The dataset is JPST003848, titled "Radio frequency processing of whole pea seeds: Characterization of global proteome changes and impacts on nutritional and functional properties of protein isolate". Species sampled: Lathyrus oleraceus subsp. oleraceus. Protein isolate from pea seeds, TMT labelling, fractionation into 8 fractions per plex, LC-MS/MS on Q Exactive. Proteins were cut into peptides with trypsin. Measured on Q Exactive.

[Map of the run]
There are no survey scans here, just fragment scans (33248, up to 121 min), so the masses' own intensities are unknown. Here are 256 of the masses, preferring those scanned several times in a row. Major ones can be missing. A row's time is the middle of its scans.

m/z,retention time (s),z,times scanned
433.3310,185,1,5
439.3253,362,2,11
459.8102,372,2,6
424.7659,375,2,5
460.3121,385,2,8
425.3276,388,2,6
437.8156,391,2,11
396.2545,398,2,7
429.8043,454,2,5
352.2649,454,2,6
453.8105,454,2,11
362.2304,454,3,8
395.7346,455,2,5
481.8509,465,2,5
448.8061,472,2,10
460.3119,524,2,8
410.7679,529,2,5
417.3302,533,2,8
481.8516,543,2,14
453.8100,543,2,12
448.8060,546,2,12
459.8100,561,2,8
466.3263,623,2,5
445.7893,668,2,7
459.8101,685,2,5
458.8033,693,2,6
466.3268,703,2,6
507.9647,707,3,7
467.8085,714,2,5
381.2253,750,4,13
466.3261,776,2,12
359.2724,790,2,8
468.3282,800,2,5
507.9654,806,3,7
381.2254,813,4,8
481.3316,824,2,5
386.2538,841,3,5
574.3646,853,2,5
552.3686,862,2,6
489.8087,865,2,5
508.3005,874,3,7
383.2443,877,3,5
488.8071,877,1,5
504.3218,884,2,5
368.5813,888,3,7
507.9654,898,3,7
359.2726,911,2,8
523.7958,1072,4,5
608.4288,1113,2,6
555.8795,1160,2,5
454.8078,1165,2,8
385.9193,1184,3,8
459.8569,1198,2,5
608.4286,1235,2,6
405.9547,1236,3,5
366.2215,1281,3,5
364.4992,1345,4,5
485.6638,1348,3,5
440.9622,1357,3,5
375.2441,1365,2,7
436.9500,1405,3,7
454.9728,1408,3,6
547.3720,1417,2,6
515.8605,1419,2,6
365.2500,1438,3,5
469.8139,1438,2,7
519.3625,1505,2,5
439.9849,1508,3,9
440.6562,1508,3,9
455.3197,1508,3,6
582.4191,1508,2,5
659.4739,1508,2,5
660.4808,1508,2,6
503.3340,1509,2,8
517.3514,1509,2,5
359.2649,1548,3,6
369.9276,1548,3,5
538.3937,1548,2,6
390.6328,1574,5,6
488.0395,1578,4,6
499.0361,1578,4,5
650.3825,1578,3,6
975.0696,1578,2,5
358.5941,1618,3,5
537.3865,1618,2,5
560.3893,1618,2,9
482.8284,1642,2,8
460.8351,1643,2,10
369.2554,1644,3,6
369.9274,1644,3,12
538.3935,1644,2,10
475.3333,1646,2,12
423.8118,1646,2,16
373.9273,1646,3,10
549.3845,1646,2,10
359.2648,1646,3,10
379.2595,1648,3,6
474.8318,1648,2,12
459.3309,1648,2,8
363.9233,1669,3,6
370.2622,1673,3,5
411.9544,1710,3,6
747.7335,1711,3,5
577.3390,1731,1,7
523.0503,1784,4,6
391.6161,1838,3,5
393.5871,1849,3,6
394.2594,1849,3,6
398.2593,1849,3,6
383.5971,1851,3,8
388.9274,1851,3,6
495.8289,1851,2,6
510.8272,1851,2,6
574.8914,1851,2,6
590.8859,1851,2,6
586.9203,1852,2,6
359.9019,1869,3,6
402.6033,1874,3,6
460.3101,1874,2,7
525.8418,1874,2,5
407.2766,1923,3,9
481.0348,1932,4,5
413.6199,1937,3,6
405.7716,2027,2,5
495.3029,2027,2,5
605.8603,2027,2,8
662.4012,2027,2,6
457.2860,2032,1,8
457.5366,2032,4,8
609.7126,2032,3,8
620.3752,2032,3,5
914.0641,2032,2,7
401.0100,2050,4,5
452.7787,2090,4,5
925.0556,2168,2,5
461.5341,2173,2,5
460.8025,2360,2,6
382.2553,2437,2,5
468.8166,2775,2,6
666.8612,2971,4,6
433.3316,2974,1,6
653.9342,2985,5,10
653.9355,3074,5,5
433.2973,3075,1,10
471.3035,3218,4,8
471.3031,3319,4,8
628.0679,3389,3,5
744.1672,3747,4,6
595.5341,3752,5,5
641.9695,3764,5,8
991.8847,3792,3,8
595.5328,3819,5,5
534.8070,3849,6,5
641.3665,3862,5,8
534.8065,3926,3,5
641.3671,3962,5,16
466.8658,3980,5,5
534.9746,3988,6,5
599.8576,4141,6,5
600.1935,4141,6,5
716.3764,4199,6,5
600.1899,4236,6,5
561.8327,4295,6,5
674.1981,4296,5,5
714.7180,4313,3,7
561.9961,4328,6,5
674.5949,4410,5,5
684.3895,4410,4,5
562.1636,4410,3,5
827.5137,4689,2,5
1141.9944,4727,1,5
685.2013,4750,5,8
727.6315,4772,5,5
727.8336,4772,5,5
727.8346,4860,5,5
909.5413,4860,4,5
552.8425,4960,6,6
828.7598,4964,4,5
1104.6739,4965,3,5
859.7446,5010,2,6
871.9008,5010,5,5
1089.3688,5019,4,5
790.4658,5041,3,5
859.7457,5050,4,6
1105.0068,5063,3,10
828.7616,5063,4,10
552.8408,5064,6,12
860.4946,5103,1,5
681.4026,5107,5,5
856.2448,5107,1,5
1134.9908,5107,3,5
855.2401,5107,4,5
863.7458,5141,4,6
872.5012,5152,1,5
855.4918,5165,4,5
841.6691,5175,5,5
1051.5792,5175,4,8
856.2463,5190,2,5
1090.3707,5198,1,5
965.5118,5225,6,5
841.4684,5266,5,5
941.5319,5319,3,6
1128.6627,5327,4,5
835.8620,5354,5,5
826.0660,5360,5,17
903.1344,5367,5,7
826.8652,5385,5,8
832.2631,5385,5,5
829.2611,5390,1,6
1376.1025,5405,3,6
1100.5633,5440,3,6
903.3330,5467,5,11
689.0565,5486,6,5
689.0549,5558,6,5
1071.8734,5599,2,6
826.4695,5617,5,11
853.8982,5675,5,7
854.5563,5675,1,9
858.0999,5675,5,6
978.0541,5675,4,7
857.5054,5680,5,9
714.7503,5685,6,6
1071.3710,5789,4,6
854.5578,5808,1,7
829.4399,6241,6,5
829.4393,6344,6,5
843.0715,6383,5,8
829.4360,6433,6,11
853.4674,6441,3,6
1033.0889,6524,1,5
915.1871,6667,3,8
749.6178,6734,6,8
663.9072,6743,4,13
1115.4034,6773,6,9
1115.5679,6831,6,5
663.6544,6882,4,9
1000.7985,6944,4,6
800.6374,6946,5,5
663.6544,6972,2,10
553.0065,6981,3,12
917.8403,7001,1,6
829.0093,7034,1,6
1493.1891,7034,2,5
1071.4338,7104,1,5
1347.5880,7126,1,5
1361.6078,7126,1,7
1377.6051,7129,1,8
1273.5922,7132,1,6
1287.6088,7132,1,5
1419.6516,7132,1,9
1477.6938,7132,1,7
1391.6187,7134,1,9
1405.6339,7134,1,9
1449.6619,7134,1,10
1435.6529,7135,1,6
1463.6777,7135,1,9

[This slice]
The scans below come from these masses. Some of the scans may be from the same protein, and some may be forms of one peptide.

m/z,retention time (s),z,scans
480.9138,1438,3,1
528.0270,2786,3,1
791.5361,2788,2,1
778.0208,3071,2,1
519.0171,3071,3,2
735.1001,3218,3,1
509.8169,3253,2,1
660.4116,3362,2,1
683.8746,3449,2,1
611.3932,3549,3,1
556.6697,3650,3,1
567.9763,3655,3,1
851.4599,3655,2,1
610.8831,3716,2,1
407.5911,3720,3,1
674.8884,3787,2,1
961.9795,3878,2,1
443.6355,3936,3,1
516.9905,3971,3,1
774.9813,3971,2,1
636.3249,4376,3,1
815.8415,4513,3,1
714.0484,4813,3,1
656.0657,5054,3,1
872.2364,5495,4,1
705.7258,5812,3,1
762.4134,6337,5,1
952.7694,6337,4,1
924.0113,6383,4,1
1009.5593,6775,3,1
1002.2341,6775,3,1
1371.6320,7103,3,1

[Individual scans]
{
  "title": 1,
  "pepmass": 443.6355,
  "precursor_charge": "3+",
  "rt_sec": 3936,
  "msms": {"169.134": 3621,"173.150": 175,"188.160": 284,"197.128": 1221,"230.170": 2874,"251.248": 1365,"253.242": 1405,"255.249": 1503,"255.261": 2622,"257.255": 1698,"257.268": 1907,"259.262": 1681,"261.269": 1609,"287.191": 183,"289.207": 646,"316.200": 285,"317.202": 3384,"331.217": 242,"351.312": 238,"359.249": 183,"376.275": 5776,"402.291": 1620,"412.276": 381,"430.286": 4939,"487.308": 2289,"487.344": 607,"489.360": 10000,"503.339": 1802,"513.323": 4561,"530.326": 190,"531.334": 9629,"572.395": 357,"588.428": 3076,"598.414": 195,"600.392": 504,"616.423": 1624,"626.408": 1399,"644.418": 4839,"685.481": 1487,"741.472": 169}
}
Rank 1: (+229.16)-SITLPVLK(+229.16)
Assignment confidence: weak
Also possible: (+229.16)-STILPVLK(+229.16), very weak
Peak annotations (first sequence): 376.275 = y(1)+ | 489.360 = y(2)+ | 588.428 = y(3)+ | 685.481 = y(4)+ | 317.202 = b(1)+ | 430.286 = b(2)+ | 531.334 = b(3)+ | 644.418 = b(4)+ | 741.472 = b(5)+ | 359.249 = y(1)-NH3+ | 412.276 = b(2)-H2O+ | 513.323 = b(3)-H2O+ | 626.408 = b(4)-H2O+ | 289.207 = a(1)+ | 402.291 = a(2)+ | 503.339 = a(3)+ | 616.423 = a(4)+ | 169.134 = internal PV-CO | 197.128 = internal PV | 230.170 = intact tag

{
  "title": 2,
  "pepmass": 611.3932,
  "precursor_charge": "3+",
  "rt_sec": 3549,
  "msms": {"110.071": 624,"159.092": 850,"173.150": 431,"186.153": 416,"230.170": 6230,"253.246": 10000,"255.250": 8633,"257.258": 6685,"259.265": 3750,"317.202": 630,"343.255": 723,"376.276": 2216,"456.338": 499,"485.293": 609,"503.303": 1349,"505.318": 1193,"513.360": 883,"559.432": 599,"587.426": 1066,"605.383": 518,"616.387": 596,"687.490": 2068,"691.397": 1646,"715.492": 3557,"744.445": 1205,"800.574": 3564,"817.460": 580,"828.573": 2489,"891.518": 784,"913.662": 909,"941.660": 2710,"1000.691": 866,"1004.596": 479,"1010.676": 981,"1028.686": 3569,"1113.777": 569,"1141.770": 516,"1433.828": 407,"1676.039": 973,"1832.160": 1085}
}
Rank 1: (+229.16)-K(+229.16)QILSIWEK(+229.16)
Assignment confidence: very strong
Also possible: none in contention
Peak annotations: 376.276 = y(1)+ | 505.318 = y(2)+ | 691.397 = y(3)+ | 891.518 = y(5)+ | 1004.596 = y(6)+ | 587.426 = b(1)+ | 715.492 = b(2)+ | 828.573 = b(3)+ | 941.660 = b(4)+ | 1028.686 = b(5)+ | 1141.770 = b(6)+ | 1010.676 = b(5)-H2O+ | 559.432 = a(1)+ | 687.490 = a(2)+ | 800.574 = a(3)+ | 913.662 = a(4)+ | 1000.691 = a(5)+ | 1113.777 = a(6)+ | 605.383 = precursor-H2O+++ | 1832.160 = precursor+ | 159.092 = imm. W | 230.170 = intact tag

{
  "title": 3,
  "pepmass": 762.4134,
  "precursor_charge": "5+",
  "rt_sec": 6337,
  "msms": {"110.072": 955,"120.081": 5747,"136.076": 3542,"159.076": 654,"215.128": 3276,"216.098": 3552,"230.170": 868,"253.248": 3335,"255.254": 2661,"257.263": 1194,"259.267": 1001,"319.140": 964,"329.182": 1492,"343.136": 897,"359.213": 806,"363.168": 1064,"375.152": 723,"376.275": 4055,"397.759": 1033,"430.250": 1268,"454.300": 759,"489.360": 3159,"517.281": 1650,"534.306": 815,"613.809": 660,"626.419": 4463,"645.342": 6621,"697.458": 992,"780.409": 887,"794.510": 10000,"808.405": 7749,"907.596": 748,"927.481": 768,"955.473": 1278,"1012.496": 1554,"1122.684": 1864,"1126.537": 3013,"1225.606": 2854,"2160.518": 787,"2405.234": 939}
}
Rank 1: (+229.16)-EASQYFGNVLSQFVTNLASATDITNLPAHLK(+229.16)
Assignment confidence: very strong
Also possible: none in contention
Peak annotations: 376.275 = y(1)+ | 489.360 = y(2)+ | 626.419 = y(3)+ | 697.458 = y(4)+ | 794.510 = y(5)+ | 397.759 = y(5)++ | 907.596 = y(6)+ | 454.300 = y(6)++ | 1122.684 = y(8)+ | 359.213 = b(1)+ | 430.250 = b(2)+ | 517.281 = b(3)+ | 645.342 = b(4)+ | 808.405 = b(5)+ | 955.473 = b(6)+ | 1012.496 = b(7)+ | 1126.537 = b(8)+ | 1225.606 = b(9)+ | 780.409 = a(5)+ | 927.481 = a(6)+ | 159.076 = internal AS | 216.098 = internal SQ | 319.140 = internal FGN | 329.182 = internal LSQ | 363.168 = internal SQF | 375.152 = internal SATD | 110.072 = imm. H | 120.081 = imm. F | 136.076 = imm. Y | 230.170 = intact tag

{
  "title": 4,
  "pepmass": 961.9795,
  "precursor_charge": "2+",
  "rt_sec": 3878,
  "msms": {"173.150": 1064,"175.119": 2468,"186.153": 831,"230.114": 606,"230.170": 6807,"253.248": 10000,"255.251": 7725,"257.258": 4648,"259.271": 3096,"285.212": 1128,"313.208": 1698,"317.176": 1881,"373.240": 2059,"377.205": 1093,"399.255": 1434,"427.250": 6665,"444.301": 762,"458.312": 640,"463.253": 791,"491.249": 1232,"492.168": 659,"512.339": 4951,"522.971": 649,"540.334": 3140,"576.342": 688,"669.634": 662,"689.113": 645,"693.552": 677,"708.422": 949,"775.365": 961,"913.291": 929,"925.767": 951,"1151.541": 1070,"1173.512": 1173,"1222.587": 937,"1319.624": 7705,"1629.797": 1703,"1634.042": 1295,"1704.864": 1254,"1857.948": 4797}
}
Rank 1: (+229.16)-M(+15.99)NIPATQFGNWGWR
Assignment confidence: very strong
Also possible: none in contention
Peak annotations: 175.119 = y(1)+ | 775.365 = y(6)+ | 1151.541 = y(9)+ | 1222.587 = y(10)+ | 1319.624 = y(11)+ | 377.205 = b(1)+ | 491.249 = b(2)+ | 427.250 = b(2)-CH4SO+ | 540.334 = b(3)-CH4SO+ | 708.422 = b(5)-CH4SO+ | 463.253 = a(2)+ | 576.342 = a(3)+ | 230.170 = intact tag

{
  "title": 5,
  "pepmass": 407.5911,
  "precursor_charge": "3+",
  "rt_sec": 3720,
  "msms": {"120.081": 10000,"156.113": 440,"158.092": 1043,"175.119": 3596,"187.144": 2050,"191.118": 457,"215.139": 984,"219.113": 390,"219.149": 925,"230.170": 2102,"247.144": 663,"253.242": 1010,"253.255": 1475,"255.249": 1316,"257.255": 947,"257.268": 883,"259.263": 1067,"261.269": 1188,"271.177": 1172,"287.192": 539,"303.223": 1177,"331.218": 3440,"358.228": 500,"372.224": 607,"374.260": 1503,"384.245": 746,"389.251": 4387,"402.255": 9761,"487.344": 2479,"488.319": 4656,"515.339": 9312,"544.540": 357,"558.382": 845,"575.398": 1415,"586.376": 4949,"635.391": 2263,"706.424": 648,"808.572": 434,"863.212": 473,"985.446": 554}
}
Rank 1: (+229.16)-TALAFVTLR
Assignment confidence: very strong
Also possible: none in contention
Peak annotations: 175.119 = y(1)+ | 389.251 = y(3)+ | 488.319 = y(4)+ | 635.391 = y(5)+ | 706.424 = y(6)+ | 331.218 = b(1)+ | 402.255 = b(2)+ | 515.339 = b(3)+ | 586.376 = b(4)+ | 158.092 = y(1)-NH3+ | 271.177 = y(2)-NH3+ | 372.224 = y(3)-NH3+ | 384.245 = b(2)-H2O+ | 303.223 = a(1)+ | 374.260 = a(2)+ | 487.344 = a(3)+ | 558.382 = a(4)+ | 187.144 = internal TL-CO | 191.118 = internal AF-CO | 215.139 = internal TL | 219.113 = internal AF | 219.149 = internal FV-CO | 247.144 = internal FV | 120.081 = imm. F | 230.170 = intact tag

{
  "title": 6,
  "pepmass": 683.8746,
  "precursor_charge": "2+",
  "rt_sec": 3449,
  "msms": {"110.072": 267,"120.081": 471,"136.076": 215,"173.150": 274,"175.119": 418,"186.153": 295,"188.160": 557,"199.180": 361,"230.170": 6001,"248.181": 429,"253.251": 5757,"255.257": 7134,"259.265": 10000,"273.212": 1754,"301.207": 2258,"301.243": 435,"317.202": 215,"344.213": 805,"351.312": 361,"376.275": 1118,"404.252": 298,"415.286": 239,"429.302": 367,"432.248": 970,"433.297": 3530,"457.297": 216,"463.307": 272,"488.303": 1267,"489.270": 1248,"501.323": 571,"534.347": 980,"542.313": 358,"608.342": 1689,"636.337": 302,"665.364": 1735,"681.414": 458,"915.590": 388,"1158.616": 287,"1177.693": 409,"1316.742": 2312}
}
Rank 1: unknown

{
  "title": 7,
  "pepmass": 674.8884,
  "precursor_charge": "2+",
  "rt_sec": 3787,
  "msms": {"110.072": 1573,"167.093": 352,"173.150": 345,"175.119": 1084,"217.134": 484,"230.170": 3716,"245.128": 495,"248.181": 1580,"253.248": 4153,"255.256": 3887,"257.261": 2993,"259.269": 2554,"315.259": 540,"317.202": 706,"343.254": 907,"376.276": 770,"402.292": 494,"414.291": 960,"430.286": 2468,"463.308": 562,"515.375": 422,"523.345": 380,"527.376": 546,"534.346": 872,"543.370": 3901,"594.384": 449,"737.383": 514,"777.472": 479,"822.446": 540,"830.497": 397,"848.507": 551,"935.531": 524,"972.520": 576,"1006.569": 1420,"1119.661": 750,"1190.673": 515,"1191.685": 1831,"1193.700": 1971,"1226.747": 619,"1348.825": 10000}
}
Rank 1: (+229.16)-FSWSPVGAIR
Assignment confidence: moderate
Also possible: none in contention
Peak annotations: 175.119 = y(1)+ | 972.520 = y(9)+ | 737.383 = b(4)+ | 230.170 = intact tag

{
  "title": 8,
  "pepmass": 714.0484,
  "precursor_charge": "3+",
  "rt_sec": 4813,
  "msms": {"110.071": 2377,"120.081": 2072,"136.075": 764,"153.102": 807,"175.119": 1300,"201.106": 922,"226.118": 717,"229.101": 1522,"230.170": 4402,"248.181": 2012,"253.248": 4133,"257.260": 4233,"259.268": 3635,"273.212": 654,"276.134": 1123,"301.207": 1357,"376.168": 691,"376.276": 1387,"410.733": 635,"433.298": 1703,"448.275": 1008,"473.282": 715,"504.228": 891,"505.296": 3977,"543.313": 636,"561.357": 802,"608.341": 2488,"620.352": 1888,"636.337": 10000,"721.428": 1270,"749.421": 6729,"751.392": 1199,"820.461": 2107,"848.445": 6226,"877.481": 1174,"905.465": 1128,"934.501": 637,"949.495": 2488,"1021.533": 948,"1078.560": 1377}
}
Rank 1: (+229.16)-AFGMLAGGSGITPMFQVAR
Assignment confidence: very strong
Also possible: none in contention
Peak annotations: 175.119 = y(1)+ | 473.282 = y(4)+ | 620.352 = y(5)+ | 751.392 = y(6)+ | 848.445 = y(7)+ | 949.495 = y(8)+ | 301.207 = b(1)+ | 448.275 = b(2)+ | 505.296 = b(3)+ | 636.337 = b(4)+ | 749.421 = b(5)+ | 820.461 = b(6)+ | 877.481 = b(7)+ | 934.501 = b(8)+ | 1021.533 = b(9)+ | 1078.560 = b(10)+ | 273.212 = a(1)+ | 608.341 = a(4)+ | 721.428 = a(5)+ | 201.106 = internal PM-CO | 229.101 = internal PM | 276.134 = internal FQ | 376.168 = internal PMF | 504.228 = internal PMFQ | 120.081 = imm. F | 230.170 = intact tag

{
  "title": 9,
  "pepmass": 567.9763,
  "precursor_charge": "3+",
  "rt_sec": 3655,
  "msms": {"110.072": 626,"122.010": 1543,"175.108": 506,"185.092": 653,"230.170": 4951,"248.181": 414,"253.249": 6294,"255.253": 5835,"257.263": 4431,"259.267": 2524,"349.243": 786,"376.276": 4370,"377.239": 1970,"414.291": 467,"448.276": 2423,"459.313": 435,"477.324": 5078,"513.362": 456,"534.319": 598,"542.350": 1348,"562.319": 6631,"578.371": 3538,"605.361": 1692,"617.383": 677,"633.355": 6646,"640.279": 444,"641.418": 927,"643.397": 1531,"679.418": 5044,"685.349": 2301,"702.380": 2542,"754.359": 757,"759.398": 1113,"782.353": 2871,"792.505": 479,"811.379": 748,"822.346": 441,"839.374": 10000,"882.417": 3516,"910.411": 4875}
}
Rank 1: [+229.1629]-FANAC[+45.9877]GAITTTK[+229.1629]
Assignment confidence: strong
Also possible: none in contention
Peak annotations: 376.276 = y(1)+ | 477.324 = y(2)+ | 578.371 = y(3)+ | 679.418 = y(4)+ | 792.505 = y(5)+ | 377.239 = b(1)+ | 448.276 = b(2)+ | 562.319 = b(3)+ | 633.355 = b(4)+ | 782.353 = b(5)+ | 839.374 = b(6)+ | 910.411 = b(7)+ | 459.313 = y(2)-H2O+ | 822.346 = b(6)-NH3+ | 349.243 = a(1)+ | 534.319 = a(3)+ | 605.361 = a(4)+ | 754.359 = a(5)+ | 811.379 = a(6)+ | 882.417 = a(7)+ | 230.170 = intact tag

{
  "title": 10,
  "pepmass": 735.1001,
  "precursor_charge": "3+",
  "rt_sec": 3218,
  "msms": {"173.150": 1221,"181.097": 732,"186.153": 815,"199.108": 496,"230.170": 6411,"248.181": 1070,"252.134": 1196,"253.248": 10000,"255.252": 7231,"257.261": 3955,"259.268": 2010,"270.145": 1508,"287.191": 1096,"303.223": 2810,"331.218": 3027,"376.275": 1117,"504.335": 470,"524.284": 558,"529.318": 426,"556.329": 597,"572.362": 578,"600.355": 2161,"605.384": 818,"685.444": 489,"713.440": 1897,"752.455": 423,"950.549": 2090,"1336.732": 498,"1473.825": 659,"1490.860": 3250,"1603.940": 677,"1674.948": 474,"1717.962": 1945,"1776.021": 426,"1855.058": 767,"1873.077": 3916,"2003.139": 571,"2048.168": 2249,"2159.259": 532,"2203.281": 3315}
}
Rank 1: (+229.16)-TPTALPSSLRPTFTQK(+229.16)
Assignment confidence: very strong
Also possible: none in contention
Peak annotations: 376.275 = y(1)+ | 504.335 = y(2)+ | 605.384 = y(3)+ | 752.455 = y(4)+ | 950.549 = y(6)+ | 1490.860 = y(11)+ | 1603.940 = y(12)+ | 1776.021 = y(14)+ | 1873.077 = y(15)+ | 331.218 = b(1)+ | 529.318 = b(3)+ | 600.355 = b(4)+ | 713.440 = b(5)+ | 1473.825 = y(11)-NH3+ | 1855.058 = y(15)-H2O+ | 303.223 = a(1)+ | 572.362 = a(4)+ | 685.444 = a(5)+ | 2203.281 = precursor+ | 252.134 = internal PTA-H2O | 270.145 = internal PTA | 230.170 = intact tag

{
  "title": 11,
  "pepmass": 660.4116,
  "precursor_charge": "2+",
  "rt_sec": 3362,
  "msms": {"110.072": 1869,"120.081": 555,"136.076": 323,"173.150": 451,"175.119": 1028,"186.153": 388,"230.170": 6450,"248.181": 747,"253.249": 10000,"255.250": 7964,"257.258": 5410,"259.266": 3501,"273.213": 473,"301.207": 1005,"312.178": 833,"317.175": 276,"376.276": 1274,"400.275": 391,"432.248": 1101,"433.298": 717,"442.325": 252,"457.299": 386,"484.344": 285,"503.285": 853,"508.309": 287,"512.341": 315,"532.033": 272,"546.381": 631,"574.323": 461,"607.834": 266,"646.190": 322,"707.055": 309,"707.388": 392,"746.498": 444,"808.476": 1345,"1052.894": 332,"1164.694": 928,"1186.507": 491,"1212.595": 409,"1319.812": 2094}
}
Rank 1: (+229.16)-AMAASLLGK(+229.16)
Assignment confidence: strong
Also possible: none in contention
Peak annotations: 376.276 = y(1)+ | 433.298 = y(2)+ | 546.381 = y(3)+ | 746.498 = y(5)+ | 301.207 = b(1)+ | 432.248 = b(2)+ | 503.285 = b(3)+ | 574.323 = b(4)+ | 273.213 = a(1)+ | 1319.812 = precursor+ | 230.170 = intact tag

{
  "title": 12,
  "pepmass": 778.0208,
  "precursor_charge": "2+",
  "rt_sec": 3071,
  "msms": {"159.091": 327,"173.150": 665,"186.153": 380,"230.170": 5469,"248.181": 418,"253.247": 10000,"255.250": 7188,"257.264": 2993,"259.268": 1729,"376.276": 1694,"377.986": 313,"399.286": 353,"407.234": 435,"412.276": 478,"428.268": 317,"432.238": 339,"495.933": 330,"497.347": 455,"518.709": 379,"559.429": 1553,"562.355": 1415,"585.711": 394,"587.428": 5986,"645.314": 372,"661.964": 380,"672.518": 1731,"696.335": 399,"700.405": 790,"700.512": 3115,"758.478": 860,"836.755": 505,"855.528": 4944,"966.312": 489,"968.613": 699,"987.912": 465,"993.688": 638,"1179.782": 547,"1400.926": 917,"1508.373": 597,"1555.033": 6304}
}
Rank 1: (+229.16)-K(+229.16)LPPVWK(+229.16)
Assignment confidence: very strong
Also possible: none in contention
Peak annotations: 376.276 = y(1)+ | 562.355 = y(2)+ | 758.478 = y(4)+ | 855.528 = y(5)+ | 428.268 = y(5)++ | 968.613 = y(6)+ | 587.428 = b(1)+ | 700.512 = b(2)+ | 993.688 = b(5)+ | 497.347 = b(5)++ | 559.429 = a(1)+ | 672.518 = a(2)+ | 1555.033 = precursor+ | 159.091 = imm. W | 230.170 = intact tag

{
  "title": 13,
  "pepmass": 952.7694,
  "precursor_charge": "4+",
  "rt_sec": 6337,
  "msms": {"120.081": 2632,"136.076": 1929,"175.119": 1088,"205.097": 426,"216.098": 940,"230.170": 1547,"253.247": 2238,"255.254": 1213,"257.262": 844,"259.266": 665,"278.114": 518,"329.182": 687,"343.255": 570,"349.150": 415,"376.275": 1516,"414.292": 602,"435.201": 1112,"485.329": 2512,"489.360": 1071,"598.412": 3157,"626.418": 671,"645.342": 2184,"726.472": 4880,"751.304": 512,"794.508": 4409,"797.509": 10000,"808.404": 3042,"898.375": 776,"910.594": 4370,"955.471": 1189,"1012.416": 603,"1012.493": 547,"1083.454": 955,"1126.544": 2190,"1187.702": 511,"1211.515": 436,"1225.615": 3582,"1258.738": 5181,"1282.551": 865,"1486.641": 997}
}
The same neutral mass as scan 3, in a different charge state and at about the same time. Shared peaks include scan 3's b(6)+, b(7)+, b(8)+, b(9)+, y(1)+, y(2)+, y(3)+ and y(5)+.
Rank 1: (+229.16)-EASQYFGNVLSQFVTNLASATDITNLPAHLK(+229.16)
Assignment confidence: strong
Also possible: none in contention
Peak annotations: 376.275 = y(1)+ | 489.360 = y(2)+ | 626.418 = y(3)+ | 794.508 = y(5)+ | 645.342 = b(4)+ | 808.404 = b(5)+ | 955.471 = b(6)+ | 1012.493 = b(7)+ | 1126.544 = b(8)+ | 1225.615 = b(9)+ | 329.182 = internal LSQ | 120.081 = imm. F | 136.076 = imm. Y | 230.170 = intact tag
Likely interfering peptide: (+229.16)-LAAIQALYNALGFAQANFSNDMER [z=3] - 175.119 = y(1)+ | 414.292 = b(2)+ | 435.201 = y(3)+ | 485.329 = b(3)+ | 598.412 = b(4)+ | 726.472 = b(5)+ | 751.304 = y(6)+ | 797.509 = b(6)+ | 898.375 = y(7)+ | 910.594 = b(7)+ | 1012.416 = y(8)+ | 1083.454 = y(9)+ | 1187.702 = b(9)+ | 1211.515 = y(10)+ | 1258.738 = b(10)+ | 1282.551 = y(11)+ | 1486.641 = y(13)+

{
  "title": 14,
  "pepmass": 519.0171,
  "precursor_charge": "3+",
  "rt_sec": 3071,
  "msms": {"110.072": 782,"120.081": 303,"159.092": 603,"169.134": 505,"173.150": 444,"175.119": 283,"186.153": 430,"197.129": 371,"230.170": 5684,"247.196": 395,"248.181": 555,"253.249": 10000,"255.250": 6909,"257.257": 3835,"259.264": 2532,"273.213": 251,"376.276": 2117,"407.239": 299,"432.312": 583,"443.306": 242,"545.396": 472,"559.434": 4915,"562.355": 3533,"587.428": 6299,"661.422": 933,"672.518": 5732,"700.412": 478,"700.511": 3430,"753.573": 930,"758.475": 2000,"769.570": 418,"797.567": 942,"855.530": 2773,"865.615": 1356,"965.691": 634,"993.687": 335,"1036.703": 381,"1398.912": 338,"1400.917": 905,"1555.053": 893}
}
The same neutral mass as scan 12, at another charge and at about the same time. Recurring here: that scan's b(1)+, b(2)+, b(5)+, y(1)+, y(2)+, y(4)+ and y(5)+.
Rank 1: (+229.16)-K(+229.16)LPPVWK(+229.16)
Assignment confidence: very strong
Also possible: none in contention
Peak annotations: 376.276 = y(1)+ | 562.355 = y(2)+ | 661.422 = y(3)+ | 758.475 = y(4)+ | 855.530 = y(5)+ | 587.428 = b(1)+ | 700.511 = b(2)+ | 797.567 = b(3)+ | 993.687 = b(5)+ | 559.434 = a(1)+ | 672.518 = a(2)+ | 769.570 = a(3)+ | 965.691 = a(5)+ | 169.134 = internal PV-CO | 197.129 = internal PV | 159.092 = imm. W | 230.170 = intact tag

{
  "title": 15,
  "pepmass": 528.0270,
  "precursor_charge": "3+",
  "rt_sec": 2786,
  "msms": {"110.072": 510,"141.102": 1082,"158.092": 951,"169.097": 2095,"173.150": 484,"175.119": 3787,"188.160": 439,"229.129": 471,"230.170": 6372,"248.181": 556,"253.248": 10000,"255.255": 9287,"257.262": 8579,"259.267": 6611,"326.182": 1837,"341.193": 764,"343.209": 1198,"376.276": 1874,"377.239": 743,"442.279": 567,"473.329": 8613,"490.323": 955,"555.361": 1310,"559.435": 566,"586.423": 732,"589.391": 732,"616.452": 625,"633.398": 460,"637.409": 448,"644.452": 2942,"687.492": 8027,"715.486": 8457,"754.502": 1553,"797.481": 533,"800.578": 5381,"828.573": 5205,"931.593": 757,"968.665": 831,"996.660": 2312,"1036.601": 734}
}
Rank 1: (+229.16)-K(+229.16)GAIPALPK(+229.16)
Assignment confidence: very strong
Also possible: none in contention
Peak annotations: 376.276 = y(1)+ | 473.329 = y(2)+ | 754.502 = y(5)+ | 644.452 = b(2)+ | 715.486 = b(3)+ | 828.573 = b(4)+ | 996.660 = b(6)+ | 490.323 = b(6)-NH3++ | 559.435 = a(1)+ | 616.452 = a(2)+ | 687.492 = a(3)+ | 800.578 = a(4)+ | 968.665 = a(6)+ | 230.170 = intact tag

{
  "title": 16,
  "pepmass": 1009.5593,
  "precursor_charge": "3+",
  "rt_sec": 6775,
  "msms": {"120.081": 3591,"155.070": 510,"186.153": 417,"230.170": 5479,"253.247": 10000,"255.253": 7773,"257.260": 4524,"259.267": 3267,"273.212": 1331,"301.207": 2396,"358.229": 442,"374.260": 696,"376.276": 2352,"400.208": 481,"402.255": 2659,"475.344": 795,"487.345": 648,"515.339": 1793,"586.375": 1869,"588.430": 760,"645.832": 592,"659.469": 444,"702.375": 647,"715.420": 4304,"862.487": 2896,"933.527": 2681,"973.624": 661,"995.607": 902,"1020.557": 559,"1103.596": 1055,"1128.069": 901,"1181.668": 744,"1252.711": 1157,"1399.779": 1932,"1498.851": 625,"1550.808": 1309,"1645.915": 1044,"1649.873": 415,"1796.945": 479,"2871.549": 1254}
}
Rank 1: (+229.16)-ATLAEFASTFIFVFAGEGSGLALVK(+229.16) and a sodium ion in place of a proton (+21.982 Da), position not fixed by the fragments
Assignment confidence: strong
Also possible: none in contention
Peak annotations: 376.276 = y(1)+ | 475.344 = y(2)+ | 588.430 = y(3)+ | 659.469 = y(4)+ | 973.624 = y(8)+ | 1181.668 = y(10)+ | 1252.711 = y(11)+ | 1399.779 = y(12)+ | 1498.851 = y(13)+ | 1645.915 = y(14)+ | 301.207 = b(1)+ | 402.255 = b(2)+ | 515.339 = b(3)+ | 586.375 = b(4)+ | 715.420 = b(5)+ | 862.487 = b(6)+ | 933.527 = b(7)+ | 1020.557 = b(8)+ | 1103.596 = b(9)-H2O+ | 273.212 = a(1)+ | 374.260 = a(2)+ | 487.345 = a(3)+ | 120.081 = imm. F | 230.170 = intact tag

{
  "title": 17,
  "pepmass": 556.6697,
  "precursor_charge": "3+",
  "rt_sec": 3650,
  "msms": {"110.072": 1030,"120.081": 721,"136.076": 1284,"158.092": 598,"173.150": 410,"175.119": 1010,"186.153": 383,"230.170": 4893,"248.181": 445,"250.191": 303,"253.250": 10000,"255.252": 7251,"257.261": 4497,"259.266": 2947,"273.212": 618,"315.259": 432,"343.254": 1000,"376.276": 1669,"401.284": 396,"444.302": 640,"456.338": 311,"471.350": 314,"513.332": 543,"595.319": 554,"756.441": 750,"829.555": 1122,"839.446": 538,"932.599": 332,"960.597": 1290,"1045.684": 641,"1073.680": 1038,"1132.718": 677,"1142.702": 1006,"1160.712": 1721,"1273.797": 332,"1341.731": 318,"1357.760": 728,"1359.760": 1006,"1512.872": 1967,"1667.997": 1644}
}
Rank 1: (+229.16)-LK(+229.16)EMLSLYGR
Assignment confidence: very strong
Also possible: none in contention
Peak annotations: 175.119 = y(1)+ | 595.319 = y(5)+ | 839.446 = y(7)+ | 343.254 = b(1)+ | 829.555 = b(3)+ | 960.597 = b(4)+ | 1073.680 = b(5)+ | 1160.712 = b(6)+ | 1273.797 = b(7)+ | 158.092 = y(1)-NH3+ | 1142.702 = b(6)-H2O+ | 315.259 = a(1)+ | 932.599 = a(4)+ | 1045.684 = a(5)+ | 1132.718 = a(6)+ | 1667.997 = precursor+ | 136.076 = imm. Y | 230.170 = intact tag

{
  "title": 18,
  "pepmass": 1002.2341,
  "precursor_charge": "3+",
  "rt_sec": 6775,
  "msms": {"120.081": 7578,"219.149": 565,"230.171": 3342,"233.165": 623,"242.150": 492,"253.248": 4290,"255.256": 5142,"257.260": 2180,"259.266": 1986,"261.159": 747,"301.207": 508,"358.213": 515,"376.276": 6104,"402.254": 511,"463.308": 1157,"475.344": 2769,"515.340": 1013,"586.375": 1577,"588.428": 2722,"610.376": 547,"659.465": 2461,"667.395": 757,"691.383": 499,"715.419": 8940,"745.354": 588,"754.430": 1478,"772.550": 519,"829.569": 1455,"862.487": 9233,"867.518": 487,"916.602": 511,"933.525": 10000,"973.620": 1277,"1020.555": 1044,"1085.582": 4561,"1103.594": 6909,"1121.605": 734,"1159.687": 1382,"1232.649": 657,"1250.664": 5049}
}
Relative to scan 16, this peptide measures about 21.98 Da lighter. Recurring here: that scan's b(6)+, b(7)+, b(8)+, y(1)+, y(2)+, y(3)+, y(4)+ and y(8)+. Shifted by that mass: that scan's y(10)+ to 1159.687.
Rank 1: (+229.16)-ATLAEFASTFIFVFAGEGSGLALVK(+229.16)
Assignment confidence: very strong
Also possible: none in contention
Peak annotations: 376.276 = y(1)+ | 475.344 = y(2)+ | 588.428 = y(3)+ | 659.465 = y(4)+ | 772.550 = y(5)+ | 829.569 = y(6)+ | 916.602 = y(7)+ | 973.620 = y(8)+ | 1159.687 = y(10)+ | 301.207 = b(1)+ | 402.254 = b(2)+ | 515.340 = b(3)+ | 586.375 = b(4)+ | 715.419 = b(5)+ | 862.487 = b(6)+ | 933.525 = b(7)+ | 1020.555 = b(8)+ | 1121.605 = b(9)+ | 1103.594 = b(9)-H2O+ | 1250.664 = b(10)-H2O+ | 233.165 = internal FI-CO | 242.150 = internal GLA | 261.159 = internal FI | 120.081 = imm. F | 230.171 = intact tag

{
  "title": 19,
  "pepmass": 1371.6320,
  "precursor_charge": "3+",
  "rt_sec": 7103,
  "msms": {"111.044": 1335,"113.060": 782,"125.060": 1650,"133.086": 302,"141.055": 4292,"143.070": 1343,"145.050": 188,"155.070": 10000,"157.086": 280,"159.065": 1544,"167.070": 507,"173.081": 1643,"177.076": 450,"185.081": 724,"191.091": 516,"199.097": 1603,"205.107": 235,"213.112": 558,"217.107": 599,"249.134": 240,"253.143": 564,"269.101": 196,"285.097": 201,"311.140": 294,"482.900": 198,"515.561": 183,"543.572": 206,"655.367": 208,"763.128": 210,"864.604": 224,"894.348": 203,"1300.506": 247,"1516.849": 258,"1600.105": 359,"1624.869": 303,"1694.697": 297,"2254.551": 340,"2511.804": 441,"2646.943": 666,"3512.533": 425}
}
Rank 1: no confident match

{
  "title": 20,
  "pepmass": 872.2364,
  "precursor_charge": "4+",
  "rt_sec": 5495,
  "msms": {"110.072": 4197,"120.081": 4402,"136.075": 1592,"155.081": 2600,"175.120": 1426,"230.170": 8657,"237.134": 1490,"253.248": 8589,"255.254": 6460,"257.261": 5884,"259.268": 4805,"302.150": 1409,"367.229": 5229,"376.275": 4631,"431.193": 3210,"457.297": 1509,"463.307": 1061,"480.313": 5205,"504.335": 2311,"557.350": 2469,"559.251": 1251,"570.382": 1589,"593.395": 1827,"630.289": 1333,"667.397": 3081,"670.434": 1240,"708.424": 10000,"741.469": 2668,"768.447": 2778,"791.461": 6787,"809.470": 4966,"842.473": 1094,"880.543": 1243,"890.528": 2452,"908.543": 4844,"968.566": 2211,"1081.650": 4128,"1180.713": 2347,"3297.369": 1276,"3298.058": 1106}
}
Rank 1: (+229.16)-HILDTVPGFEQAIQGYAVHVLSLTYQK(+229.16)
Assignment confidence: very strong
Also possible: none in contention
Peak annotations: 376.275 = y(1)+ | 504.335 = y(2)+ | 667.397 = y(3)+ | 768.447 = y(4)+ | 968.566 = y(6)+ | 1081.650 = y(7)+ | 1180.713 = y(8)+ | 367.229 = b(1)+ | 480.313 = b(2)+ | 593.395 = b(3)+ | 708.424 = b(4)+ | 809.470 = b(5)+ | 908.543 = b(6)+ | 791.461 = b(5)-H2O+ | 890.528 = b(6)-H2O+ | 880.543 = a(6)+ | 155.081 = internal PG | 237.134 = internal VH | 302.150 = internal PGF | 431.193 = internal PGFE | 559.251 = internal PGFEQ | 630.289 = internal PGFEQA | 110.072 = imm. H | 120.081 = imm. F | 136.075 = imm. Y | 230.170 = intact tag

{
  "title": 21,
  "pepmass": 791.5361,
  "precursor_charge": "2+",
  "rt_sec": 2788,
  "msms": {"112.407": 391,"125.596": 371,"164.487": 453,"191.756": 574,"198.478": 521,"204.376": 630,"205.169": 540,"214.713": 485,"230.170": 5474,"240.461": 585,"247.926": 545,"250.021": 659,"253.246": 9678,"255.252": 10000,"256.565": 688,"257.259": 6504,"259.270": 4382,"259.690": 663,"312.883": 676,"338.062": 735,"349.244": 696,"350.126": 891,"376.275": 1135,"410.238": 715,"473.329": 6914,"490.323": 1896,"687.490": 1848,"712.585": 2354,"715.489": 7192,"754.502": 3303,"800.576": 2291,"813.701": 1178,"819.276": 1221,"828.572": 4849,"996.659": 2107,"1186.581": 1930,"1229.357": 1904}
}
The same neutral mass as scan 15, in a different charge state and at about the same time. The peaks in common include scan 15's b(3)+, b(4)+, b(6)+, y(1)+, y(2)+ and y(5)+.
Rank 1: (+229.16)-K(+229.16)GAIPALPK(+229.16)
Assignment confidence: very strong
Also possible: none in contention
Peak annotations: 376.275 = y(1)+ | 473.329 = y(2)+ | 754.502 = y(5)+ | 715.489 = b(3)+ | 828.572 = b(4)+ | 996.659 = b(6)+ | 490.323 = b(6)-NH3++ | 687.490 = a(3)+ | 800.576 = a(4)+ | 230.170 = intact tag

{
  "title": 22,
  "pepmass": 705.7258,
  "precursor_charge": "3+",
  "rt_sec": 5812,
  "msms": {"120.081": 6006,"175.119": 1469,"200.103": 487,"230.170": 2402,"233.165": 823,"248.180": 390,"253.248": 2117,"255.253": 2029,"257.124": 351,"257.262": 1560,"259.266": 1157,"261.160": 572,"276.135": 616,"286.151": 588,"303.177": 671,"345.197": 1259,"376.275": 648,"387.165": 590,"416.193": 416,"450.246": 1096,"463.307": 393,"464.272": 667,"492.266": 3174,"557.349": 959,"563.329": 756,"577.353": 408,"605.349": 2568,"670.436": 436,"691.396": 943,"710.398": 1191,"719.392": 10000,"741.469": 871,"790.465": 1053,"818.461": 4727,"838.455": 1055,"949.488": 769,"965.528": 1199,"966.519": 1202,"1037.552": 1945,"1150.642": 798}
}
Rank 1: (+229.16)-DFINVFIAQQFLFQR
Assignment confidence: very strong
Also possible: none in contention
Peak annotations: 175.119 = y(1)+ | 303.177 = y(2)+ | 450.246 = y(3)+ | 563.329 = y(4)+ | 710.398 = y(5)+ | 838.455 = y(6)+ | 966.519 = y(7)+ | 1037.552 = y(8)+ | 1150.642 = y(9)+ | 345.197 = b(1)+ | 492.266 = b(2)+ | 605.349 = b(3)+ | 719.392 = b(4)+ | 818.461 = b(5)+ | 965.528 = b(6)+ | 286.151 = y(2)-NH3+ | 949.488 = y(7)-NH3+ | 464.272 = a(2)+ | 577.353 = a(3)+ | 691.396 = a(4)+ | 790.465 = a(5)+ | 200.103 = internal AQ | 233.165 = internal FI-CO | 257.124 = internal QQ | 261.160 = internal FI | 276.135 = internal QF | 120.081 = imm. F | 230.170 = intact tag

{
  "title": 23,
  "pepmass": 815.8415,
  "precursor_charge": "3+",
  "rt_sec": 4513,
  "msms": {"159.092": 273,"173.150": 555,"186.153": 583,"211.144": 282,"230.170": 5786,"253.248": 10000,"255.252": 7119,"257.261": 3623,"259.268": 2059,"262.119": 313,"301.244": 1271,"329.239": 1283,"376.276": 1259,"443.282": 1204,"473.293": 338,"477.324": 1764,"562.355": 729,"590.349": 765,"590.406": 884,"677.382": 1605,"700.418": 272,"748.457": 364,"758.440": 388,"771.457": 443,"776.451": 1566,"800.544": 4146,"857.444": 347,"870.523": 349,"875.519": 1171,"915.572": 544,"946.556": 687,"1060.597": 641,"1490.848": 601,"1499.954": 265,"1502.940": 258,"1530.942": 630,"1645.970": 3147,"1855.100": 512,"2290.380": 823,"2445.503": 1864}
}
Rank 1: (+229.16)-VNFSVVANLK(+229.16)DPLITK(+229.16)
Assignment confidence: very strong
Also possible: none in contention
Peak annotations: 376.276 = y(1)+ | 477.324 = y(2)+ | 590.406 = y(3)+ | 800.544 = y(5)+ | 915.572 = y(6)+ | 1499.954 = y(9)+ | 329.239 = b(1)+ | 443.282 = b(2)+ | 590.349 = b(3)+ | 677.382 = b(4)+ | 776.451 = b(5)+ | 875.519 = b(6)+ | 946.556 = b(7)+ | 1060.597 = b(8)+ | 1530.942 = b(10)+ | 1645.970 = b(11)+ | 758.440 = b(5)-H2O+ | 301.244 = a(1)+ | 562.355 = a(3)+ | 748.457 = a(5)+ | 1502.940 = a(10)+ | 2445.503 = precursor+ | 700.418 = internal NLK(+229.16)D | 230.170 = intact tag

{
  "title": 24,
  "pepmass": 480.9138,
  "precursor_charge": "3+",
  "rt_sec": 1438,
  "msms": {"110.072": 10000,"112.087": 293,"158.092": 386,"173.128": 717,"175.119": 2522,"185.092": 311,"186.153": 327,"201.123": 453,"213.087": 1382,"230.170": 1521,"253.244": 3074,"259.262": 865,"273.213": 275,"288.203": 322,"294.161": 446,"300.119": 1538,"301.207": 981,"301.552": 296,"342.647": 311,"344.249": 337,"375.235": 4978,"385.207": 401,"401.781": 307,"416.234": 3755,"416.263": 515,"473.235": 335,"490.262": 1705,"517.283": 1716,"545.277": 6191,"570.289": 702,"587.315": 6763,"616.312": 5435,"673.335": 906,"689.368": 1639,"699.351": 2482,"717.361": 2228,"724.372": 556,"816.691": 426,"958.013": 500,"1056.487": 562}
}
Rank 1: (+229.16)-ADEATHPDSLR
Assignment confidence: very strong
Also possible: none in contention
Peak annotations: 175.119 = y(1)+ | 288.203 = y(2)+ | 375.235 = y(3)+ | 490.262 = y(4)+ | 587.315 = y(5)+ | 294.161 = y(5)++ | 724.372 = y(6)+ | 301.207 = b(1)+ | 416.234 = b(2)+ | 545.277 = b(3)+ | 616.312 = b(4)+ | 717.361 = b(5)+ | 158.092 = y(1)-NH3+ | 473.235 = y(4)-NH3+ | 570.289 = y(5)-NH3+ | 699.351 = b(5)-H2O+ | 273.213 = a(1)+ | 517.283 = a(3)+ | 689.368 = a(5)+ | 173.128 = internal SL-CO | 185.092 = internal PD-CO | 201.123 = internal SL | 213.087 = internal PD | 300.119 = internal PDS | 110.072 = imm. H | 112.087 = imm. R-NH3 | 230.170 = intact tag

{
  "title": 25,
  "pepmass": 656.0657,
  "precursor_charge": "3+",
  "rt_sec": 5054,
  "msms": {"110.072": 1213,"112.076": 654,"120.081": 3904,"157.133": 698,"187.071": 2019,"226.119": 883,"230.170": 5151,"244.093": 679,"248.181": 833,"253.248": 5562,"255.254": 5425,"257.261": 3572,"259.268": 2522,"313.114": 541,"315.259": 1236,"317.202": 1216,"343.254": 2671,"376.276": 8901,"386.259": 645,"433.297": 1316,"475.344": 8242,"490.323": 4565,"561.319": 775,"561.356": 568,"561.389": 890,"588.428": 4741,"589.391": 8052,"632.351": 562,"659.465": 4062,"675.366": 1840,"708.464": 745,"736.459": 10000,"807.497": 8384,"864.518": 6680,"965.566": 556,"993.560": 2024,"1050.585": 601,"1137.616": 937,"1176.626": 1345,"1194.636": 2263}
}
Against scan 18, this peptide measures about 1038.51 Da lighter. Recurring here: scan 18's y(1)+, y(2)+, y(3)+ and y(4)+.
Rank 1: (+229.16)-IFVFAGEGSGLALVK(+229.16)
Assignment confidence: very strong
Also possible: none in contention
Peak annotations: 376.276 = y(1)+ | 475.344 = y(2)+ | 588.428 = y(3)+ | 659.465 = y(4)+ | 343.254 = b(1)+ | 490.323 = b(2)+ | 589.391 = b(3)+ | 736.459 = b(4)+ | 807.497 = b(5)+ | 864.518 = b(6)+ | 993.560 = b(7)+ | 1050.585 = b(8)+ | 1137.616 = b(9)+ | 1194.636 = b(10)+ | 1176.626 = b(10)-H2O+ | 315.259 = a(1)+ | 708.464 = a(4)+ | 965.566 = a(7)+ | 187.071 = internal GE | 244.093 = internal GEG | 120.081 = imm. F | 230.170 = intact tag

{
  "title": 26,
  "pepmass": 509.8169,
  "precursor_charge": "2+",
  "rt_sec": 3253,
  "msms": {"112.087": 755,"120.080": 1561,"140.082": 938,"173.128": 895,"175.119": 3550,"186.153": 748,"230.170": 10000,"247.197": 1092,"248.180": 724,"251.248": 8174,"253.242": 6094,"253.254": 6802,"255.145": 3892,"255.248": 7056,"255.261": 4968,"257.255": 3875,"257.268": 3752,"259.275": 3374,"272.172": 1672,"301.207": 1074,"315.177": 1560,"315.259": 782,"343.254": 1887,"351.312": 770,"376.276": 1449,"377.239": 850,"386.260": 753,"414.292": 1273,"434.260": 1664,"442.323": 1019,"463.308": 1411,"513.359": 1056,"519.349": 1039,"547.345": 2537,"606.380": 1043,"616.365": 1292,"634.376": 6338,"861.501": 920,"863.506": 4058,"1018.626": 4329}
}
Rank 1: (+229.16)-FGLSIPR
Assignment confidence: very strong
Also possible: none in contention
Peak annotations: 175.119 = y(1)+ | 272.172 = y(2)+ | 377.239 = b(1)+ | 434.260 = b(2)+ | 547.345 = b(3)+ | 634.376 = b(4)+ | 255.145 = y(2)-NH3+ | 616.365 = b(4)-H2O+ | 519.349 = a(3)+ | 606.380 = a(4)+ | 1018.626 = precursor+ | 112.087 = imm. R-NH3 | 120.080 = imm. F | 230.170 = intact tag

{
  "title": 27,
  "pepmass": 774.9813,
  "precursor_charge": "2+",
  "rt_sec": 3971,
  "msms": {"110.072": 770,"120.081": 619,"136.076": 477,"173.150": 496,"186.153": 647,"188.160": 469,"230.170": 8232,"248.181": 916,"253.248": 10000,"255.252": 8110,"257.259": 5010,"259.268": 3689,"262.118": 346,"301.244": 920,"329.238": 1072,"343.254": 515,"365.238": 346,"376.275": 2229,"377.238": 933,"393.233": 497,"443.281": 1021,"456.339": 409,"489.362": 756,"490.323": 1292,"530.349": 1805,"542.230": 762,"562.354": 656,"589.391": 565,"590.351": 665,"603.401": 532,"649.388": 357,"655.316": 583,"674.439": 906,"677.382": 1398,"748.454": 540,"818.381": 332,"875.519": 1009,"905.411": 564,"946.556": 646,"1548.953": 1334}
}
Compared with scan 23, this peptide measures about 896.55 Da lighter. Shared peaks include that scan's b(1)+, b(2)+, b(3)+, b(4)+, b(6)+, b(7)+ and y(1)+. Shifted by that mass: that scan's y(9)+ to 603.401 (y(3)+ here).
Rank 1: (+229.16)-VNFSVVANLK(+229.16)
Assignment confidence: very strong
Also possible: none in contention
Peak annotations: 376.275 = y(1)+ | 489.362 = y(2)+ | 603.401 = y(3)+ | 674.439 = y(4)+ | 329.238 = b(1)+ | 443.281 = b(2)+ | 590.351 = b(3)+ | 677.382 = b(4)+ | 875.519 = b(6)+ | 946.556 = b(7)+ | 301.244 = a(1)+ | 562.354 = a(3)+ | 649.388 = a(4)+ | 1548.953 = precursor+ | 120.081 = imm. F | 230.170 = intact tag

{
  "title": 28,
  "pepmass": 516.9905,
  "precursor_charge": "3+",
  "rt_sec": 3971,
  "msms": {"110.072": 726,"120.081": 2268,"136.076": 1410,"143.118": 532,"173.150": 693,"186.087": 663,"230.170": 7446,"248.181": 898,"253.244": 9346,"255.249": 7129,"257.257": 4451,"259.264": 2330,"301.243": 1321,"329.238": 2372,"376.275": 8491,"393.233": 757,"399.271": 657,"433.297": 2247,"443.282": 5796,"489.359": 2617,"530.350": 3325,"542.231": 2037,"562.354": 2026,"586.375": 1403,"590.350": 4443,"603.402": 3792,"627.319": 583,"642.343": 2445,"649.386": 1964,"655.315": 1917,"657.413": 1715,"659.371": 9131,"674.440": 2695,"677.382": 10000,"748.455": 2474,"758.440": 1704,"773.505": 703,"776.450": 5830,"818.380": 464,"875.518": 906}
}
The same neutral mass as scan 27, in a different charge state and at about the same time. Recurring here: that scan's b(2)+, b(3)+, b(4)+, b(6)+, y(1)+, y(2)+, y(3)+ and y(4)+.
Rank 1: (+229.16)-VNFSVVANLK(+229.16)
Assignment confidence: very strong
Also possible: none in contention
Peak annotations: 376.275 = y(1)+ | 489.359 = y(2)+ | 603.402 = y(3)+ | 674.440 = y(4)+ | 773.505 = y(5)+ | 329.238 = b(1)+ | 443.282 = b(2)+ | 590.350 = b(3)+ | 677.382 = b(4)+ | 776.450 = b(5)+ | 875.518 = b(6)+ | 586.375 = y(3)-NH3+ | 657.413 = y(4)-NH3+ | 659.371 = b(4)-H2O+ | 758.440 = b(5)-H2O+ | 301.243 = a(1)+ | 562.354 = a(3)+ | 649.386 = a(4)+ | 748.455 = a(5)+ | 186.087 = internal AN | 120.081 = imm. F | 230.170 = intact tag

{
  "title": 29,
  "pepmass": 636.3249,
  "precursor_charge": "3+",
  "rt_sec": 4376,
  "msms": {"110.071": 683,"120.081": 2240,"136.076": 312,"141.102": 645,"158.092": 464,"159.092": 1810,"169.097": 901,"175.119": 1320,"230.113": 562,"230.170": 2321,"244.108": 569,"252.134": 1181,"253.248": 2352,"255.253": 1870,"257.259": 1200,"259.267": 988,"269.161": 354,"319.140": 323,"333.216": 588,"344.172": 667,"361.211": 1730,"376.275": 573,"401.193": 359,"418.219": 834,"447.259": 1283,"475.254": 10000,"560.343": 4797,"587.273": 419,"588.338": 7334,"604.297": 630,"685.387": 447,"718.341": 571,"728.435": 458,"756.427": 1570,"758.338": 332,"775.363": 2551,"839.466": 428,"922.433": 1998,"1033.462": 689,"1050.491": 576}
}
Relative to scan 4, the neutral mass is about 15.99 Da lighter. Recurring here: scan 4's y(1)+ and y(6)+. Moved by the same mass: scan 4's b(1)+ to 361.211, b(2)+ to 475.254.
Rank 1: (+229.16)-MNIPATQFGNWGWR
Assignment confidence: very strong
Also possible: none in contention
Peak annotations: 175.119 = y(1)+ | 418.219 = y(3)+ | 604.297 = y(4)+ | 718.341 = y(5)+ | 775.363 = y(6)+ | 922.433 = y(7)+ | 1050.491 = y(8)+ | 361.211 = b(1)+ | 475.254 = b(2)+ | 588.338 = b(3)+ | 685.387 = b(4)+ | 756.427 = b(5)+ | 158.092 = y(1)-NH3+ | 344.172 = y(2)-NH3+ | 401.193 = y(3)-NH3+ | 587.273 = y(4)-NH3+ | 758.338 = y(6)-NH3+ | 1033.462 = y(8)-NH3+ | 839.466 = b(6)-H2O+ | 333.216 = a(1)+ | 447.259 = a(2)+ | 560.343 = a(3)+ | 728.435 = a(5)+ | 141.102 = internal PA-CO | 169.097 = internal PA | 230.113 = internal TQ | 244.108 = internal WG | 319.140 = internal FGN | 120.081 = imm. F | 159.092 = imm. W | 230.170 = intact tag

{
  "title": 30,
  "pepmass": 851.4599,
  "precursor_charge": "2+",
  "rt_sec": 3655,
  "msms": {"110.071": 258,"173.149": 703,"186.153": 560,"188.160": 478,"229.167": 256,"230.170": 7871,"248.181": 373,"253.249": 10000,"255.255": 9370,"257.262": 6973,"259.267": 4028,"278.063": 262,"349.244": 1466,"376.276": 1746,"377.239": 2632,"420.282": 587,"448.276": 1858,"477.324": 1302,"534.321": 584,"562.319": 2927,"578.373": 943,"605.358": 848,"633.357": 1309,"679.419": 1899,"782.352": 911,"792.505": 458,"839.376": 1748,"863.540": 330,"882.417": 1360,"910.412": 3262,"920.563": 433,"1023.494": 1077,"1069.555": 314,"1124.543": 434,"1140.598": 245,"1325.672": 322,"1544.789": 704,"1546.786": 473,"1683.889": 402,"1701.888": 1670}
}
The same neutral mass as scan 9, at another charge and at about the same time. The peaks in common include scan 9's b(5)+, b(6)+, b(7)+, y(1)+, y(2)+, y(3)+, y(4)+ and y(5)+.
Rank 1: [+229.1629]-FANAC[+45.9877]GAITTTK[+229.1629]
Assignment confidence: strong
Also possible: none in contention
Peak annotations: 376.276 = y(1)+ | 477.324 = y(2)+ | 578.373 = y(3)+ | 679.419 = y(4)+ | 792.505 = y(5)+ | 863.540 = y(6)+ | 920.563 = y(7)+ | 1069.555 = y(8)+ | 1140.598 = y(9)+ | 1325.672 = y(11)+ | 377.239 = b(1)+ | 448.276 = b(2)+ | 562.319 = b(3)+ | 633.357 = b(4)+ | 782.352 = b(5)+ | 839.376 = b(6)+ | 910.412 = b(7)+ | 1023.494 = b(8)+ | 1124.543 = b(9)+ | 349.244 = a(1)+ | 420.282 = a(2)+ | 534.321 = a(3)+ | 605.358 = a(4)+ | 882.417 = a(7)+ | 278.063 = internal AC[+45.9877]G | 230.170 = intact tag

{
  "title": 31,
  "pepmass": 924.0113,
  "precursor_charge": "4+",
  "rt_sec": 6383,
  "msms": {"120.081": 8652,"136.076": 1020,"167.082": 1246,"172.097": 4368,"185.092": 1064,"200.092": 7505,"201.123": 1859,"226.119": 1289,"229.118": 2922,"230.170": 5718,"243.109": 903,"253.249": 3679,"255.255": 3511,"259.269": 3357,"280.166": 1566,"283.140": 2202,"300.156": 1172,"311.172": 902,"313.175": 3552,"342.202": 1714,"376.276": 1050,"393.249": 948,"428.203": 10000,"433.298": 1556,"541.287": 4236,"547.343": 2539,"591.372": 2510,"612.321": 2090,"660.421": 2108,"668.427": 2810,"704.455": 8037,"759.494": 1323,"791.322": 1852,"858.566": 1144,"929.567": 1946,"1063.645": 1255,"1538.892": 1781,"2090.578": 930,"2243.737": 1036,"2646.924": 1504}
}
Rank 1: none found

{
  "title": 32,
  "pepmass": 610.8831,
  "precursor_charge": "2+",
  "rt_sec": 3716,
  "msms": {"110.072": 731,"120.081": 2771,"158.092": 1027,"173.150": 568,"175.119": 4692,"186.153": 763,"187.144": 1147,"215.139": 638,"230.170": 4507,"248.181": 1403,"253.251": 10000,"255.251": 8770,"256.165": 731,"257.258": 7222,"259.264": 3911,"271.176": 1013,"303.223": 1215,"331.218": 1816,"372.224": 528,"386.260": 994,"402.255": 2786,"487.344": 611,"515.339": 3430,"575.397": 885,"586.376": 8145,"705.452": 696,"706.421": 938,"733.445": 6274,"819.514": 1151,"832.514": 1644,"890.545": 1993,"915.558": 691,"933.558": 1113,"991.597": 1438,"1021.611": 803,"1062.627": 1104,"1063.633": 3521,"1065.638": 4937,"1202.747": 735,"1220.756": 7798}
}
Same neutral mass as scan 5, in a different charge state and at about the same time. The peaks in common include scan 5's b(1)+, b(2)+, b(3)+, b(4)+, y(1)+ and y(6)+.
Rank 1: (+229.16)-TALAFVTLR
Assignment confidence: very strong
Also possible: none in contention
Peak annotations: 175.119 = y(1)+ | 706.421 = y(6)+ | 819.514 = y(7)+ | 890.545 = y(8)+ | 331.218 = b(1)+ | 402.255 = b(2)+ | 515.339 = b(3)+ | 586.376 = b(4)+ | 733.445 = b(5)+ | 832.514 = b(6)+ | 933.558 = b(7)+ | 158.092 = y(1)-NH3+ | 271.176 = y(2)-NH3+ | 372.224 = y(3)-NH3+ | 915.558 = b(7)-H2O+ | 303.223 = a(1)+ | 487.344 = a(3)+ | 705.452 = a(5)+ | 1220.756 = precursor+ | 256.165 = internal ALA | 120.081 = imm. F | 230.170 = intact tag

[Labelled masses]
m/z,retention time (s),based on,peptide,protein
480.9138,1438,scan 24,(+229.16)-ADEATHPDSLR,Probable aquaporin TIP-type (A0A9D5GXV7)
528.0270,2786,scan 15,(+229.16)-K(+229.16)GAIPALPK(+229.16),fructokinase (A0A9D4X4P7)
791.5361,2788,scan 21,(+229.16)-K(+229.16)GAIPALPK(+229.16),fructokinase (A0A9D4X4P7)
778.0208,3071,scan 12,(+229.16)-K(+229.16)LPPVWK(+229.16),RPS13
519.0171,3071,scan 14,(+229.16)-K(+229.16)LPPVWK(+229.16),RPS13
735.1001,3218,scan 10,(+229.16)-TPTALPSSLRPTFTQK(+229.16),"NADH dehydrogenase [ubiquinone] iron-sulfur protein 1, mitochondrial (A0A9D4WSZ6)"
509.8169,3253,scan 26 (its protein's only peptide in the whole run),(+229.16)-FGLSIPR,Cytochrome P450 (A0A9D4VGL9) (rests on one peptide)
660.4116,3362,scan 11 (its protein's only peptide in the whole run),(+229.16)-AMAASLLGK(+229.16),DnaJ sub C grv2 (A0A9D5APA3) (rests on one peptide)
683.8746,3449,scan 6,unlabelled,-
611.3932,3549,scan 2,(+229.16)-K(+229.16)QILSIWEK(+229.16),fructokinase (A0A9D4X4P7)
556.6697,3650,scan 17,(+229.16)-LK(+229.16)EMLSLYGR,4-alpha-glucanotransferase (A0A9D5ABI3)
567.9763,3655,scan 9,[+229.1629]-FANAC[+45.9877]GAITTTK[+229.1629],fructokinase (A0A9D4X4P7)
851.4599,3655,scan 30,[+229.1629]-FANAC[+45.9877]GAITTTK[+229.1629],fructokinase (A0A9D4X4P7)
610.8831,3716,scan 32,(+229.16)-TALAFVTLR,fructokinase (A0A9D4X4P7)
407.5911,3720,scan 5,(+229.16)-TALAFVTLR,fructokinase (A0A9D4X4P7)
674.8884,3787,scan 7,(+229.16)-FSWSPVGAIR (uncertain),"Saccharopine dehydrogenase (NAD(+), L-glutamate-forming) (A0A9D4XAT3), if the peptide is right"
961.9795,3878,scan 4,(+229.16)-M(+15.99)NIPATQFGNWGWR,4-alpha-glucanotransferase (A0A9D5ABI3)
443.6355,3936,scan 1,(+229.16)-SITLPVLK(+229.16) (only a guess),-
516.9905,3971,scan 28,(+229.16)-VNFSVVANLK(+229.16),4-alpha-glucanotransferase (A0A9D5ABI3)
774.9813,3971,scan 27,(+229.16)-VNFSVVANLK(+229.16),4-alpha-glucanotransferase (A0A9D5ABI3)
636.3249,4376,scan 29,(+229.16)-MNIPATQFGNWGWR,4-alpha-glucanotransferase (A0A9D5ABI3)
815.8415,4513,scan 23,(+229.16)-VNFSVVANLK(+229.16)DPLITK(+229.16),4-alpha-glucanotransferase (A0A9D5ABI3)
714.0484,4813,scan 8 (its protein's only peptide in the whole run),(+229.16)-AFGMLAGGSGITPMFQVAR,cytochrome-b5 reductase (A0A9D4XYP2) (rests on one peptide)
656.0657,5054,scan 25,(+229.16)-IFVFAGEGSGLALVK(+229.16),Probable aquaporin TIP-type (A0A9D5GXV7)
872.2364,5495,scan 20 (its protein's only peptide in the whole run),(+229.16)-HILDTVPGFEQAIQGYAVHVLSLTYQK(+229.16),Eukaryotic translation initiation factor 3 subunit K (A0A9D4XAY7) (rests on one peptide)
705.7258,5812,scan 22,(+229.16)-DFINVFIAQQFLFQR,4-alpha-glucanotransferase (A0A9D5ABI3)
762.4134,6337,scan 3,(+229.16)-EASQYFGNVLSQFVTNLASATDITNLPAHLK(+229.16),"Saccharopine dehydrogenase (NAD(+), L-glutamate-forming) (A0A9D4XAT3)"
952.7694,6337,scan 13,(+229.16)-EASQYFGNVLSQFVTNLASATDITNLPAHLK(+229.16),"Saccharopine dehydrogenase (NAD(+), L-glutamate-forming) (A0A9D4XAT3)"
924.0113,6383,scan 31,unlabelled,-
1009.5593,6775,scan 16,(+229.16)-ATLAEFASTFIFVFAGEGSGLALVK(+229.16) + a sodium ion in place of a proton (+21.982 Da) (site open),Probable aquaporin TIP-type (A0A9D5GXV7)
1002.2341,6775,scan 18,(+229.16)-ATLAEFASTFIFVFAGEGSGLALVK(+229.16),Probable aquaporin TIP-type (A0A9D5GXV7)
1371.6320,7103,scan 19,unlabelled,-

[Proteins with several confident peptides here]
- Scans 2, 5, 9, 15, 21, 30 and 32: 4 peptides of fructokinase (KIW84_057973, A0A9D4X4P7). These scans cover residues 99-107, 191-199 and 299-319 of its 329 residues.
- Scans 4, 17, 22, 23, 27, 28 and 29: 5 peptides of 4-alpha-glucanotransferase (KIW84_052095, A0A9D5ABI3). These scans cover residues 170-185, 256-270, 532-545 and 562-571 of its 572 residues.
- Scans 16, 18, 24 and 25: 3 peptides of Probable aquaporin TIP-type (KIW84_013311, A0A9D5GXV7). These scans cover residues 11-46 of its 255 residues.